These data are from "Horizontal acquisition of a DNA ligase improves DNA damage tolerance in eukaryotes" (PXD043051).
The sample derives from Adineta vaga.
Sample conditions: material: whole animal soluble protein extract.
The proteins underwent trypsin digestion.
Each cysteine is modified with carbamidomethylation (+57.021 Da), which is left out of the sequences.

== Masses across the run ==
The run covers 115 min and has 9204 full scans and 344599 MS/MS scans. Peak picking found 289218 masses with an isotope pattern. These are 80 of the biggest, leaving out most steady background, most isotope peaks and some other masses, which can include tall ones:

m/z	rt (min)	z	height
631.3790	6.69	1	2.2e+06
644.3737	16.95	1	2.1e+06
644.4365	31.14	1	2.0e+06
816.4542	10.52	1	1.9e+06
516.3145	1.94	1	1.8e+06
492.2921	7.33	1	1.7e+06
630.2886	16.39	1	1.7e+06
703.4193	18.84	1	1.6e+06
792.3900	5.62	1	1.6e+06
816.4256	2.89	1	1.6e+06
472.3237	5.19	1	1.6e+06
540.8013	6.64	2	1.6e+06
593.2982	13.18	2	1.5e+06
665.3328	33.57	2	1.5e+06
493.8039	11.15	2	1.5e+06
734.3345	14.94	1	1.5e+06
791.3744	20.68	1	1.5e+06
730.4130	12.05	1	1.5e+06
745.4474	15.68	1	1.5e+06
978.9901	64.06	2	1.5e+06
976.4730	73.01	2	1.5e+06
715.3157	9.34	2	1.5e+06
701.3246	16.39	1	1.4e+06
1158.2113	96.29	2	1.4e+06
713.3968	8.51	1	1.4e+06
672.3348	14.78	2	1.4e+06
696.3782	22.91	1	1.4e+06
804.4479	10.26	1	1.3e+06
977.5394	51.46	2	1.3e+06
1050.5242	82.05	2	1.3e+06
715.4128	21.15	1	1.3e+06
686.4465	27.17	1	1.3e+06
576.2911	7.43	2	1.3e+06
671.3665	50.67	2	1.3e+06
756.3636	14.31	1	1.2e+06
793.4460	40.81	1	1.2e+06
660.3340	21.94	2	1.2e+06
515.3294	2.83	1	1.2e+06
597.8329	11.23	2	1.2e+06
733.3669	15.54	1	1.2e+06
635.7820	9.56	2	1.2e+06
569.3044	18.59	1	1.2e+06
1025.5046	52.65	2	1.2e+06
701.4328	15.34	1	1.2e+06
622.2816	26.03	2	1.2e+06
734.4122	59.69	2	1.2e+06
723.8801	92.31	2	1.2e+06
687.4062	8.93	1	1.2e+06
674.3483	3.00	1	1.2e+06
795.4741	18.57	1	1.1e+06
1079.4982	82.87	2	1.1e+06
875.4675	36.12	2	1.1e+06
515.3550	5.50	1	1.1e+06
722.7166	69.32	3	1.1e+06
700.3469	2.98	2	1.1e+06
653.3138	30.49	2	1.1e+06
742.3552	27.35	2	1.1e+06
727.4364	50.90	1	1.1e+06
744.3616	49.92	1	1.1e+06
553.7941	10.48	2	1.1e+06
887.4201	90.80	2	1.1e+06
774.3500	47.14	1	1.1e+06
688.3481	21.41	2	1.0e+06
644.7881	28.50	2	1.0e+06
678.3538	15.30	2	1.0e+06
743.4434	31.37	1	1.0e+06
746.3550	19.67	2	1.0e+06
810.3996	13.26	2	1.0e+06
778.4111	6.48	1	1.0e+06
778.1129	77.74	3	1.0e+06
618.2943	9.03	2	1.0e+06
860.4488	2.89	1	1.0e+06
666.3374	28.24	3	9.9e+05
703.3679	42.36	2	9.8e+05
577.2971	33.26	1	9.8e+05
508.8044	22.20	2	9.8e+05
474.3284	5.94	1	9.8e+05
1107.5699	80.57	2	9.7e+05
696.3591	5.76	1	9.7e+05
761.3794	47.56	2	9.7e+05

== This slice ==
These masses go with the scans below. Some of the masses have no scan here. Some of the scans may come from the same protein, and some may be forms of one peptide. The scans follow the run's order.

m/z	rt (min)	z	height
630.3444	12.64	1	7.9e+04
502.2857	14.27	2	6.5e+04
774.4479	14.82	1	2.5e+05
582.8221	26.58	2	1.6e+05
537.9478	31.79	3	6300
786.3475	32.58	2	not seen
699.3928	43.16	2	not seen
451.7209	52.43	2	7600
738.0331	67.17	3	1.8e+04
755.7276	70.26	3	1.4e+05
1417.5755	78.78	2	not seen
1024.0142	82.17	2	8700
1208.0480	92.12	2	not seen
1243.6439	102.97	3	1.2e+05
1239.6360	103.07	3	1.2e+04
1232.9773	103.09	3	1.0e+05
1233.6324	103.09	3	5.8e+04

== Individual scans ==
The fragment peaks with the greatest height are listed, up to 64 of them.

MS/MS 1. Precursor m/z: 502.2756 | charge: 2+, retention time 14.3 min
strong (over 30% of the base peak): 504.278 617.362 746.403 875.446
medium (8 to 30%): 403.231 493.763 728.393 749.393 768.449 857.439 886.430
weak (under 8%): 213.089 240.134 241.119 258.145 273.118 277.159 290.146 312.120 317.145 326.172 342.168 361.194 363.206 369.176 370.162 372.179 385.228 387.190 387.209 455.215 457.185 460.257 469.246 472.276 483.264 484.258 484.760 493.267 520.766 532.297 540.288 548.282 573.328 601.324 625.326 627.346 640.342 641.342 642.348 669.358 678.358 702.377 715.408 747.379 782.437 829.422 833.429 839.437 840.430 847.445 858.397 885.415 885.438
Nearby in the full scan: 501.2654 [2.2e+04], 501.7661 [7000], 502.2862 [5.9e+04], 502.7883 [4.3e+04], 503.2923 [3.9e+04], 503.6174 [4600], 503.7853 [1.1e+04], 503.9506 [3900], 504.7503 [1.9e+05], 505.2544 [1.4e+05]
Match: KEELTLDR
Probability correct: 98%
Source protein: a variant or close relative of RNA helicase (EDS130_LOCUS23447, A0A814TYV4, Adineta ricciae)
Peak annotations:
  875.446 y7
  746.403 y6
  617.362 y5
  504.278 y4
  493.763 prec-NH3++
  728.393 y6-H2O
  403.231 y3
  857.439 y7-H2O
  240.134 b2-H2O
  493.267 prec-H2O++
  290.146 y2
  387.190 b3
  241.119 b2-NH3
  370.162 b3-NH3
  258.145 b2
  369.176 b3-H2O
  601.324 b5
  573.328 a5
  273.118 y2-NH3
  372.179 internal-EEL

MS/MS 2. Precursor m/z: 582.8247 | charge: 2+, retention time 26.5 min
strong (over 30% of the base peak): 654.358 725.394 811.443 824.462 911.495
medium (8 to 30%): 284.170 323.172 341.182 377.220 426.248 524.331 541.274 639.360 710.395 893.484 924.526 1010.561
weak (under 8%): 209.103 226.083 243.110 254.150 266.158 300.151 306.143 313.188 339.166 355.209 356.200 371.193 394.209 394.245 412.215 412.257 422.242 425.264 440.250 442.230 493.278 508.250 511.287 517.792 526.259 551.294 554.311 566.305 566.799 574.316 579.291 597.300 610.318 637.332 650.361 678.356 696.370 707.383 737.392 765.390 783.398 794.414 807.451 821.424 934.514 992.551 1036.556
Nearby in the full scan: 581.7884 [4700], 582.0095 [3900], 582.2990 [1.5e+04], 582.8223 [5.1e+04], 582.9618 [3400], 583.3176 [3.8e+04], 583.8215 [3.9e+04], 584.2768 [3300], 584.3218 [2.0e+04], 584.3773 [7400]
Match: GPVSVAIDAAHK
Probability correct: 99%
Source protein: Counting factor associated protein D (EDS130_LOCUS4899, A0A813UR22, Adineta ricciae)
Peak annotations:
  725.394 y7
  911.495 y9
  654.358 y6
  824.462 y8
  541.274 y5
  1010.561 y10
  284.170 y2
  341.182 b4
  323.172 b4-H2O
  426.248 y4
  893.484 y9-H2O
  412.257 a5
  355.209 y3
  422.242 b5-H2O
  554.311 y11++
  493.278 b6-H2O
  440.250 b5
  254.150 b3
  707.383 y7-H2O
  992.551 y10-H2O
  511.287 b6
  313.188 a4
  209.103 internal-AH
  637.332 y6-NH3
  371.193 internal-AIDA

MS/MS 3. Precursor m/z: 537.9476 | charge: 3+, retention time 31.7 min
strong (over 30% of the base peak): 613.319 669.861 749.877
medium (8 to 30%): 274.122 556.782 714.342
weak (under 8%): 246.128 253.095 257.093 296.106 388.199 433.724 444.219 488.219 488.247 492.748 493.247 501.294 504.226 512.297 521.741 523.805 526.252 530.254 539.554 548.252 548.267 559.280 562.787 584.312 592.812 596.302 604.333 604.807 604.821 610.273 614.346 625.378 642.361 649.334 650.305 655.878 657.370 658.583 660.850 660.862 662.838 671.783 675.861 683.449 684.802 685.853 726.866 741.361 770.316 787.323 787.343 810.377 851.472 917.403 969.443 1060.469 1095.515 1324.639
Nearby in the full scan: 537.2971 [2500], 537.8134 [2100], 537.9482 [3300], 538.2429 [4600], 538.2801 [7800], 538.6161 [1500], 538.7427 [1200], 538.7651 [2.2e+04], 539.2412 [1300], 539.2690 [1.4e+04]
Match: unknown

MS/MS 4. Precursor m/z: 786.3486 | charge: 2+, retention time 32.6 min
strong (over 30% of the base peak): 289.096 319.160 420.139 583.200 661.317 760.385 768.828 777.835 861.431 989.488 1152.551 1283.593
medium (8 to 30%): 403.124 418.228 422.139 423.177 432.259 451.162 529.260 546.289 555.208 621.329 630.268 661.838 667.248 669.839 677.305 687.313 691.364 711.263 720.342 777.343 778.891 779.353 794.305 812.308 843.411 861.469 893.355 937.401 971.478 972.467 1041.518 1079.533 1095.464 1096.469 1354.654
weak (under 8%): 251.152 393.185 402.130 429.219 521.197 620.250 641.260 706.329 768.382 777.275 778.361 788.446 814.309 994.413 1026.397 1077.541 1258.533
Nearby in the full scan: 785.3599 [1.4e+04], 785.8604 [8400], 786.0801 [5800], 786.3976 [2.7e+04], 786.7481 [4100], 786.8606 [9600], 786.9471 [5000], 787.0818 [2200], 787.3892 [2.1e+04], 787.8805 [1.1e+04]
Match: CQMYQSIDQVGDK
Probability correct: 99%
Source protein: Counting factor associated protein D (EDS130_LOCUS4899, A0A813UR22, Adineta ricciae)
Peak annotations:
  861.431 y8
  989.488 y9
  420.139 b3
  289.096 b2
  661.317 y6
  1152.551 y10
  1283.593 y11
  777.835 prec-NH3++
  583.200 b4
  319.160 y3
  777.343 prec-H2O++
  555.208 a4
  972.467 y9-NH3
  546.289 y5
  529.260 y5-NH3
  418.228 y4
  711.263 b5
  971.478 y9-H2O
  893.355 b7-H2O
  843.411 y8-H2O
  1026.397 b8
  706.329 y12++
  402.130 b3-H2O

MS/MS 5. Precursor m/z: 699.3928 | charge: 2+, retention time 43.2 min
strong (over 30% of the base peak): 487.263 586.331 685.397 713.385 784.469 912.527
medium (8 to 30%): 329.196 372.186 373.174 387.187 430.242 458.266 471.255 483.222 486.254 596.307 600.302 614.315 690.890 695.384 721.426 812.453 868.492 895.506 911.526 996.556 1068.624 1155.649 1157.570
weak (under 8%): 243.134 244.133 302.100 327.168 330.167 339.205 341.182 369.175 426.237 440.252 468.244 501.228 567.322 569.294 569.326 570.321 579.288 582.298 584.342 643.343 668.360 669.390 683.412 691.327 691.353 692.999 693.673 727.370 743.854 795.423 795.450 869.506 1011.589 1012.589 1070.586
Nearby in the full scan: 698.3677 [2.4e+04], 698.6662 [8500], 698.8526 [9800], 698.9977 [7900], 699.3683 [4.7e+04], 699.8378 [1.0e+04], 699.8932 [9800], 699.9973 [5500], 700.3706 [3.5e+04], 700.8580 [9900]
Match: LESGVQVVVGTPGR
Probability correct: 99%
Source protein: a variant or close relative of RNA helicase (EDS130_LOCUS23447, A0A814TYV4, Adineta ricciae)
Peak annotations:
  685.397 y7
  784.469 y8
  912.527 y9
  586.331 y6
  487.263 y5
  713.385 b7
  329.196 y3
  1155.649 y12
  486.254 b5
  812.453 b8
  614.315 b6
  373.174 internal-ESGV
  895.506 y9-NH3
  911.526 b9
  387.187 b4
  372.186 internal-SGVQ
  1068.624 y11
  596.307 b6-H2O
  430.242 y4
  330.167 b3
  795.423 b8-NH3
  243.134 b2
  369.175 b4-H2O
  1012.589 y10 M+1
  468.244 b5-H2O
  1011.589 y10
  569.326 y12-H2O++

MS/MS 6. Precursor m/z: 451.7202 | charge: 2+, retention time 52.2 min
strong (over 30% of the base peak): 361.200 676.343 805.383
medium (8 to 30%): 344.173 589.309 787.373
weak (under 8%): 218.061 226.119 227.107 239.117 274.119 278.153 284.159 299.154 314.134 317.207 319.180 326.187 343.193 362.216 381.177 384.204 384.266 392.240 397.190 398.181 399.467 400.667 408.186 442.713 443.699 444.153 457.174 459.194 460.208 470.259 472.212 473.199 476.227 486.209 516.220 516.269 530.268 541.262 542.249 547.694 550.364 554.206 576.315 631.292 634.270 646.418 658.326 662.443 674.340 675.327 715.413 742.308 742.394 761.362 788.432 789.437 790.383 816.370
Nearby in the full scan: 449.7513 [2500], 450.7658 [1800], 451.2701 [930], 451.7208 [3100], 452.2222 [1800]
Match: PESIDWR
Probability correct: 95%
Other candidates: PESLDWR (5%)
I/L variants: identical fragment masses.
Source protein: Counting factor associated protein D (EDS130_LOCUS4899, A0A813UR22, Adineta ricciae)
Peak annotations for the leading candidate:
  805.383 y6
  676.343 y5
  361.200 y2
  787.373 y6-H2O
  344.173 y2-NH3
  589.309 y4
  542.249 b5
  314.134 b3
  227.107 b2
  459.194 y3-NH3
  476.227 y3
  658.326 y5-H2O
  442.713 prec-H2O++

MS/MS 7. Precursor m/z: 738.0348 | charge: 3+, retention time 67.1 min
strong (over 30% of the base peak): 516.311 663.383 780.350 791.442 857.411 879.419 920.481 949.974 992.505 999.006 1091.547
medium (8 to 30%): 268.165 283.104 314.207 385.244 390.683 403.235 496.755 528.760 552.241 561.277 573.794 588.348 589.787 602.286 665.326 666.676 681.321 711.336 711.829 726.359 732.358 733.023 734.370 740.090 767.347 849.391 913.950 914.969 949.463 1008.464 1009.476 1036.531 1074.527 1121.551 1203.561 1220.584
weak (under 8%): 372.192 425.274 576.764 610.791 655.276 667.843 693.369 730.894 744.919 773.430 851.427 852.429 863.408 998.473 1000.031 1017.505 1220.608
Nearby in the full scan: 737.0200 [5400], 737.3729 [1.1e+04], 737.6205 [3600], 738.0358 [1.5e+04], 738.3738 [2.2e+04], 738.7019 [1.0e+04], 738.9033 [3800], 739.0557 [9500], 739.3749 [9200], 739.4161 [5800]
Match: LGEHN(+0.98)IDVLEGNEQFINAAK
Probability correct: 90%
Source protein: Trypsin (P00761, Sus scrofa), a common contaminant
Peak annotations:
  879.419 b8
  663.383 y6
  791.442 y7
  780.350 b7
  1091.547 y10
  992.505 b9
  516.311 y5
  920.481 y8
  711.336 b13++
  665.326 b6
  561.277 b10++
  390.683 b7++
  1121.551 b10
  732.358 prec-NH3+++
  1074.527 y10-NH3
  403.235 y4
  496.755 b9++
  552.241 b5
  589.787 b11++
  602.286 y11-NH3++
  1203.561 y11-NH3
  1220.584 y11
  852.429 a8 M+1
  851.427 a8
  1017.505 y9-NH3
  610.791 y11++

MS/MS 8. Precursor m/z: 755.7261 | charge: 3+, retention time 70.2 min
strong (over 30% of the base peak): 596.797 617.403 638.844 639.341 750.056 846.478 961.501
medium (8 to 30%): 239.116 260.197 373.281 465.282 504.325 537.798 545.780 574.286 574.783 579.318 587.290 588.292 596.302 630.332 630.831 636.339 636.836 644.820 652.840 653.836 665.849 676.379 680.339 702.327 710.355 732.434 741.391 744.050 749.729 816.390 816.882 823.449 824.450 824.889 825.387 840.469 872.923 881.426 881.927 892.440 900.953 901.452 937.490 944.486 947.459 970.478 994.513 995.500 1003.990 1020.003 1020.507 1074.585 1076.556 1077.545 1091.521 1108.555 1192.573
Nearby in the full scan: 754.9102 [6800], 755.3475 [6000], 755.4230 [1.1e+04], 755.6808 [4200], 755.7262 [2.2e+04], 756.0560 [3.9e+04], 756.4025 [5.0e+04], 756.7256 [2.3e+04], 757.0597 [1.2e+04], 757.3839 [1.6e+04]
Match: IITHPNFNGNT(-18.01)LDNDIMLIK
Probability correct: 90%
Source protein: Trypsin (P00761, Sus scrofa), a common contaminant
Peak annotations:
  961.501 y8
  750.056 prec-NH3+++
  846.478 y7
  617.403 y5
  901.452 y16++ M+1
  937.490 b8
  465.282 b4
  732.434 y6
  596.302 b11++
  504.325 y4
  1108.555 b10
  1020.507 y18++ M+1
  710.355 b13++
  825.387 b15++ M+1
  373.281 y3
  636.836 y11++ M+1
  749.729 prec-H2O+++
  1074.585 y9
  900.953 y16++
  579.318 y10++
  994.513 b9
  881.927 b16++ M+1
  824.889 b15++
  1020.003 y18++
  636.339 y11++
  1076.556 y19++
  587.290 b11-H2O++
  652.840 b12++
  676.379 b6
  260.197 y2
  881.426 b16++
  823.449 b7
  680.339 y18+++
  537.798 y9++
  545.780 b10-H2O++
  892.440 y16-NH3++
  872.923 b16-NH3++
  239.116 internal-TH
  1091.521 b10-NH3
  944.486 y8-NH3

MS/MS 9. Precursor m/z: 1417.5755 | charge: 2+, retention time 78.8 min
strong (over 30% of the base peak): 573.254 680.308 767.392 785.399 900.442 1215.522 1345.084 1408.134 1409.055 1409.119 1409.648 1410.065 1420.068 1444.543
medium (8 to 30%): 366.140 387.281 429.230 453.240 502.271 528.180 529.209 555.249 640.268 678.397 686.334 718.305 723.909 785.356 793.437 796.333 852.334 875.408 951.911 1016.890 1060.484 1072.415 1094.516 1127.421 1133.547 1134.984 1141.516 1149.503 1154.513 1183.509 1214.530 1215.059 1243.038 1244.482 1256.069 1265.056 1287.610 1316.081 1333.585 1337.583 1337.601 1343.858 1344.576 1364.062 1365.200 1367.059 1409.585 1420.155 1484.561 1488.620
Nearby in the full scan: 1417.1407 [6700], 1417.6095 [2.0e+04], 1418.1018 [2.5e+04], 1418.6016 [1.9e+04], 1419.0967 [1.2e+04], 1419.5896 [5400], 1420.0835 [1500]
Match: LSEQDLVDCSWGFGNNGCDGGEDFR
Probability correct: 90%
Source protein: Counting factor associated protein D (EDS130_LOCUS4899, A0A813UR22, Adineta ricciae)
Peak annotations:
  785.399 b7
  1409.055 prec-NH3++
  680.308 y6
  767.392 b7-H2O
  900.442 b8
  573.254 b5
  1444.543 y13
  1333.585 b11
  686.334 b6
  555.249 b5-H2O
  1244.482 y22-NH3++
  1484.561 y14-NH3

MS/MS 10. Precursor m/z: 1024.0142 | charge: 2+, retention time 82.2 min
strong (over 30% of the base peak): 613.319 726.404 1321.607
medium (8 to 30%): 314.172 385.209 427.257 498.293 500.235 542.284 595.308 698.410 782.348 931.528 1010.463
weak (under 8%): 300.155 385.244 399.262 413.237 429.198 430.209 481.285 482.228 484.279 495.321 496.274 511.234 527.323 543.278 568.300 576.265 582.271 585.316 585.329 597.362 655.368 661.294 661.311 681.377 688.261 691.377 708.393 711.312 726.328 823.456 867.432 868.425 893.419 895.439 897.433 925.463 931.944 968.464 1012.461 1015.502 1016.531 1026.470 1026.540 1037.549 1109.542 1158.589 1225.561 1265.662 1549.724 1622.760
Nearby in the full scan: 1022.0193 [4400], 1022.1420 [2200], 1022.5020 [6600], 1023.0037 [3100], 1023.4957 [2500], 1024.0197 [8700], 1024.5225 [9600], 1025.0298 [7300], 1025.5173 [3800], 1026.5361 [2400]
Match: IGDIIDVPDVDIAEAGCFK
Probability correct: 99%
Source protein: 14 kDa phosphohistidine phosphatase (JYZ213_LOCUS19681, A0A819BDS8, Adineta steineri)
Peak annotations:
  726.404 b7
  1321.607 y12
  314.172 internal-IAE
  698.410 a7
  385.209 internal-IAEA
  782.348 y7
  1010.463 y9
  708.393 b7-H2O
  582.271 y5
  711.312 y6
  895.439 y8
  429.198 internal-DIAE
  511.234 y4
  1015.502 prec-NH3++
  661.311 y12++
  1037.549 b10
  823.456 b8
  300.155 internal-DIA
  1265.662 b12
  1109.542 y10

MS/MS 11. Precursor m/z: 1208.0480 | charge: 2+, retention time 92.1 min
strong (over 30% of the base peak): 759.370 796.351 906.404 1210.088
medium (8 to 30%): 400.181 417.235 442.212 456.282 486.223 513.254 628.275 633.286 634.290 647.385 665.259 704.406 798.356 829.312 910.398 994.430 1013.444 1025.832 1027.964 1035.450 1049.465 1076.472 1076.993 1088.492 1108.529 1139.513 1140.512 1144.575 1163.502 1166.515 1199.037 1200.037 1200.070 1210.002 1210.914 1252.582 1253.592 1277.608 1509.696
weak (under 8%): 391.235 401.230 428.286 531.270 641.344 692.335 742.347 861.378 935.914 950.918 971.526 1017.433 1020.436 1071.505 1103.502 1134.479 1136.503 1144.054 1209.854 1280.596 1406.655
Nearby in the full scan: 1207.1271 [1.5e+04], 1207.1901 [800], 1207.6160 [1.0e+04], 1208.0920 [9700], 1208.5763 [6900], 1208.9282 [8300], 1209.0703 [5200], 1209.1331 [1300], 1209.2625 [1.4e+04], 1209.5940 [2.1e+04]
Match: DIEQFYNTQIQEM(+15.99)PMNVADL
Probability correct: 99%
Source protein: a variant or close relative of RNA helicase (EDS130_LOCUS23447, A0A814TYV4, Adineta ricciae)
Peak annotations:
  759.370 y7
  796.351 b6
  906.404 y8
  1163.502 y10
  910.398 b7
  1035.450 y9
  633.286 b5
  1253.592 b10 M+1
  1252.582 b10
  628.275 internal-PMNVAD
  417.235 y4
  486.223 b4
  994.430 b8-NH3
  442.212 internal-PMNV
  1140.512 b9 M+1
  1139.513 b9
  400.181 internal-NVAD
  1199.037 prec-H2O++
  1509.696 b12
  531.270 y5
  1017.433 y9-H2O
  742.347 y7-NH3

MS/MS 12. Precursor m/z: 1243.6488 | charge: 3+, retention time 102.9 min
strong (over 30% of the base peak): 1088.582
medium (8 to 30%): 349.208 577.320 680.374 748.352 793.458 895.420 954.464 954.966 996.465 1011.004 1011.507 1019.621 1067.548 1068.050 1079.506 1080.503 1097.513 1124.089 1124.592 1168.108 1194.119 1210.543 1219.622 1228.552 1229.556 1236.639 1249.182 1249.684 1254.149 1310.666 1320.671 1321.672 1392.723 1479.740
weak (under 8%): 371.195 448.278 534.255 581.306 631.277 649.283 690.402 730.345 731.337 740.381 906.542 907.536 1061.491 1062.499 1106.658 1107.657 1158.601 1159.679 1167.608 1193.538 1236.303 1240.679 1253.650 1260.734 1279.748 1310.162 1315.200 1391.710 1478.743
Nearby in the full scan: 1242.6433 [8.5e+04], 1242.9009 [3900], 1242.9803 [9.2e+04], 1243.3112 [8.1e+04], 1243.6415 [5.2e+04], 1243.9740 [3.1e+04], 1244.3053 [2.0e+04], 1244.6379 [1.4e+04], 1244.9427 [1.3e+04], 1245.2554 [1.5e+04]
Match: EQIYDVFTTMPQNIQVILLSATM(+15.99)PSDVLDVTTK via the M+2 peak
Probability correct: 80%
Other candidates: EQIYDVFTTMPQNIQVILLSATMP(+15.99)SDVLDVTTK via the M+2 peak (10%)
Positional isomers that this scan does not fully resolve.
Source protein: a variant or close relative of RNA helicase (EDS130_LOCUS23447, A0A814TYV4, Adineta ricciae)
Peak annotations for the leading candidate:
  748.352 b6
  1229.556 b10 M+1
  1228.552 b10
  895.420 b7
  1210.543 b10-H2O
  996.465 b8
  1097.513 b9
  349.208 y3
  1080.503 b9-H2O M+1
  1079.506 b9-H2O
  680.374 internal-PQNIQV
  448.278 y4
  730.345 b6-H2O
  649.283 b5
  631.277 b5-H2O
  581.306 internal-PQNIQ
  371.195 b3
  534.255 b4

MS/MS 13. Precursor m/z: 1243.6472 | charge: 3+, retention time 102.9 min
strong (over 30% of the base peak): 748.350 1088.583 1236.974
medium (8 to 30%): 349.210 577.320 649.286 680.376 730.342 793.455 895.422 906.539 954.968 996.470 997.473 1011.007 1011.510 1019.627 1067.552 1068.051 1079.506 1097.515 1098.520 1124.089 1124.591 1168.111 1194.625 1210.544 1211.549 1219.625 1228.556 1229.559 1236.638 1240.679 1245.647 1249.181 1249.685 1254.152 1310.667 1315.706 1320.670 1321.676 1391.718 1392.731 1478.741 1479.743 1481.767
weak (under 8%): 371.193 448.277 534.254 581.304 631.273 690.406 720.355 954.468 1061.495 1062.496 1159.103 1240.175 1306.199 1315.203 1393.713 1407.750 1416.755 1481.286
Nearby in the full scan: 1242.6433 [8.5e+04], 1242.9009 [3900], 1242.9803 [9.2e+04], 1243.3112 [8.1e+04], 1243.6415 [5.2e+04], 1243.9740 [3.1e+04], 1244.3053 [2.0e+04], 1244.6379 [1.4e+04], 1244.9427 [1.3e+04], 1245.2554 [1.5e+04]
Match: EQIYDVFTTMPQNIQVILLSATM(+15.99)PSDVLDVTTK via the M+2 peak
Probability correct: 70%
Other candidates: EQIYDVFTTMPQNIQVILLSATMP(+15.99)SDVLDVTTK via the M+2 peak (15%)
Positional isomers that this scan does not fully resolve.
Source protein: a variant or close relative of RNA helicase (EDS130_LOCUS23447, A0A814TYV4, Adineta ricciae)
Peak annotations for the leading candidate:
  1236.974 prec-H2O+++
  748.350 b6
  1229.559 b10 M+1
  895.422 b7
  1228.556 b10
  1098.520 b9 M+1
  1097.515 b9
  1211.549 b10-NH3
  1210.544 b10-H2O
  349.210 y3
  1079.506 b9-H2O
  997.473 b8 M+1
  649.286 b5
  996.470 b8
  730.342 b6-H2O
  1315.706 y24++
  680.376 internal-PQNIQV
  1481.767 y27-NH3++
  631.273 b5-H2O
  448.277 y4
  1416.755 y26++
  581.304 internal-PQNIQ
  371.193 b3
  534.254 b4
  720.355 a6
  1481.286 y27-H2O++
  1407.750 y26-H2O++

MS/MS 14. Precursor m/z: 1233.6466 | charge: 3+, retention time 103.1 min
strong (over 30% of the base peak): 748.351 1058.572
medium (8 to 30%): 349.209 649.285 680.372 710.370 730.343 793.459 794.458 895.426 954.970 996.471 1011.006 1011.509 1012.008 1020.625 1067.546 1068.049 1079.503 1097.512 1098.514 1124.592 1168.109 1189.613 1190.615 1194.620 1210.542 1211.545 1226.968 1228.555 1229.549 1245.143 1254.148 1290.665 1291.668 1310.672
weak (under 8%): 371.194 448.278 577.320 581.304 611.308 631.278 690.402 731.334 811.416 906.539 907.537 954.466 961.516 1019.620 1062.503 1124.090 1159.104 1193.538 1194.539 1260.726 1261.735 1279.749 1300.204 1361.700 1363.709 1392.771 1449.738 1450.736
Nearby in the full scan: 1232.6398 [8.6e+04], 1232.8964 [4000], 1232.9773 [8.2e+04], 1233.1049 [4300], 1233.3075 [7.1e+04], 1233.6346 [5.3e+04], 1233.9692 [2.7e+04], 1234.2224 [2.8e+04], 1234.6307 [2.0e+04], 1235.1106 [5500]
Match: EQIYDVFTTMPQSIQVILLSATMPSDVLEVTTK via the M+1 peak
Probability correct: 90%
Source protein: a variant or close relative of RNA helicase (EDS130_LOCUS23447, A0A814TYV4, Adineta ricciae)
Peak annotations:
  748.351 b6
  1229.549 b10 M+1
  895.426 b7
  349.209 y3
  1211.545 b10-H2O M+1
  1098.514 b9 M+1
  1210.542 b10-H2O
  996.471 b8
  1097.512 b9
  1228.555 b10
  649.285 b5
  1079.503 b9-H2O
  730.343 b6-H2O
  690.402 y6
  577.320 y5
  371.194 b3
  448.278 y4
  631.278 b5-H2O

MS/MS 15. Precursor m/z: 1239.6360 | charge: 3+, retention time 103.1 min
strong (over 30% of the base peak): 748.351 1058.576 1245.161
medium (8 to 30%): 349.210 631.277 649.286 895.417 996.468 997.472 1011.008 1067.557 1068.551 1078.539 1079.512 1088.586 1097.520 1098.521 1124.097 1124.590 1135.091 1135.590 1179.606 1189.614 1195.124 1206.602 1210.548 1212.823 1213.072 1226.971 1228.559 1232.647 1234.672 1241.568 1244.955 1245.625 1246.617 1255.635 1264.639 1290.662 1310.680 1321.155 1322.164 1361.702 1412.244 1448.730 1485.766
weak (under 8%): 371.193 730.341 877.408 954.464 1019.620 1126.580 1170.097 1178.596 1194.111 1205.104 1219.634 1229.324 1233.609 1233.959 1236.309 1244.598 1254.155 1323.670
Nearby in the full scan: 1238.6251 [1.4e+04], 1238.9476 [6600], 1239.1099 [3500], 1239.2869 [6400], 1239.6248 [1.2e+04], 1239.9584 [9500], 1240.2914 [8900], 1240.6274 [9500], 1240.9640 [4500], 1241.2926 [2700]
Match: EQIYDVFTTMP(+15.99)QSIQVILLSATMPSDVLEVTTK via the M+3 peak
Probability correct: 55%
Other candidates: EQIYDVFTTMPQSIQVILLSATM(+15.99)PSDVLEVTTK via the M+3 peak (25%)
Positional isomers that this scan does not fully resolve.
Source protein: a variant or close relative of RNA helicase (EDS130_LOCUS23447, A0A814TYV4, Adineta ricciae), if the peptide is right
Peak annotations for the leading candidate:
  748.351 b6
  1228.559 b10
  1079.512 b9-H2O
  349.210 y3
  1088.586 y10
  895.417 b7
  1210.548 b10-H2O
  1098.521 b9 M+1
  1097.520 b9
  649.286 b5
  1234.672 y23-H2O++
  997.472 b8 M+1
  996.468 b8
  631.277 b5-H2O
  1232.647 prec-H2O+++
  371.193 b3
  1219.634 y11
  730.341 b6-H2O
  877.408 b7-H2O

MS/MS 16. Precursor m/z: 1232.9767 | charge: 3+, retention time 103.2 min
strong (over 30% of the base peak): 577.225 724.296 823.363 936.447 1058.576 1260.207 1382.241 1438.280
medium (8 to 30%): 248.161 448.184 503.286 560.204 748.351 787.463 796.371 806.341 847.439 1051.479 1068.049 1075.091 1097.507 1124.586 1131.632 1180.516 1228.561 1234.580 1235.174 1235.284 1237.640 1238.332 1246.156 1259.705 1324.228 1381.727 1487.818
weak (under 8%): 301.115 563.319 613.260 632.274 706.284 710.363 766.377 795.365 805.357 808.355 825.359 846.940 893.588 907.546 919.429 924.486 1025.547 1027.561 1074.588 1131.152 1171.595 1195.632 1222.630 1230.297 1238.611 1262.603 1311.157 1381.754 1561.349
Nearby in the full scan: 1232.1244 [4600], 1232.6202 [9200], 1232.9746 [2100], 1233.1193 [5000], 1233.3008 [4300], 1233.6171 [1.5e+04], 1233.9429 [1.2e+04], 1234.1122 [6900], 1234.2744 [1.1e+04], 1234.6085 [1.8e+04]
Match: no reliable match

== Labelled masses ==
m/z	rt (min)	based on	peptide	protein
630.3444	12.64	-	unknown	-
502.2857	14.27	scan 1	KEELTLDR	a variant or close relative of RNA helicase (A0A814TYV4)
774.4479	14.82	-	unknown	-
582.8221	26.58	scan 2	GPVSVAIDAAHK	Counting factor associated protein D (A0A813UR22)
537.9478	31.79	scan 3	unknown	-
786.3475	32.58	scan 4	CQMYQSIDQVGDK	Counting factor associated protein D (A0A813UR22)
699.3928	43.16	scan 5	LESGVQVVVGTPGR	a variant or close relative of RNA helicase (A0A814TYV4)
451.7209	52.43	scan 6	PESIDWR	Counting factor associated protein D (A0A813UR22)
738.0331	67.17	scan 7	LGEHN(+0.98)IDVLEGNEQFINAAK	Trypsin (P00761) of Sus scrofa, a contaminant
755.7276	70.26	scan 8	IITHPNFNGNT(-18.01)LDNDIMLIK	Trypsin (P00761) of Sus scrofa, a contaminant
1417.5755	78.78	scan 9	LSEQDLVDCSWGFGNNGCDGGEDFR	Counting factor associated protein D (A0A813UR22)
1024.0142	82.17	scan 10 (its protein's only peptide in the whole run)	IGDIIDVPDVDIAEAGCFK	14 kDa phosphohistidine phosphatase (A0A819BDS8) (rests on one peptide)
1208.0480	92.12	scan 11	DIEQFYNTQIQEM(+15.99)PMNVADL	a variant or close relative of RNA helicase (A0A814TYV4)
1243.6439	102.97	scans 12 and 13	EQIYDVFTTMPQNIQVILLSATM(+15.99)PSDVLDVTTK via the M+2 peak (site uncertain)	a variant or close relative of RNA helicase (A0A814TYV4)
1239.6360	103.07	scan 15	EQIYDVFTTMP(+15.99)QSIQVILLSATMPSDVLEVTTK via the M+3 peak (uncertain)	a variant or close relative of RNA helicase (A0A814TYV4), if the peptide is right
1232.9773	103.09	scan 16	unknown	-
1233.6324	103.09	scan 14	EQIYDVFTTMPQSIQVILLSATMPSDVLEVTTK via the M+1 peak	a variant or close relative of RNA helicase (A0A814TYV4)

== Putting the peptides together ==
- Scans 1, 5, 11, 12, 13 and 14: 5 peptides of RNA helicase (EDS130_LOCUS23447, A0A814TYV4, Adineta ricciae) or of its close relatives. Scan 15 may belong here too.
- Scans 2, 4, 6 and 9: 4 peptides of Counting factor associated protein D (EDS130_LOCUS4899, A0A813UR22, Adineta ricciae). These scans cover residues 138-150, 332-338, 378-402 and 462-473 of its 550 residues.
- Scans 7 and 8: 2 peptides of Trypsin (P00761, Sus scrofa), a common contaminant. These scans cover residues 58-97 of its 231 residues.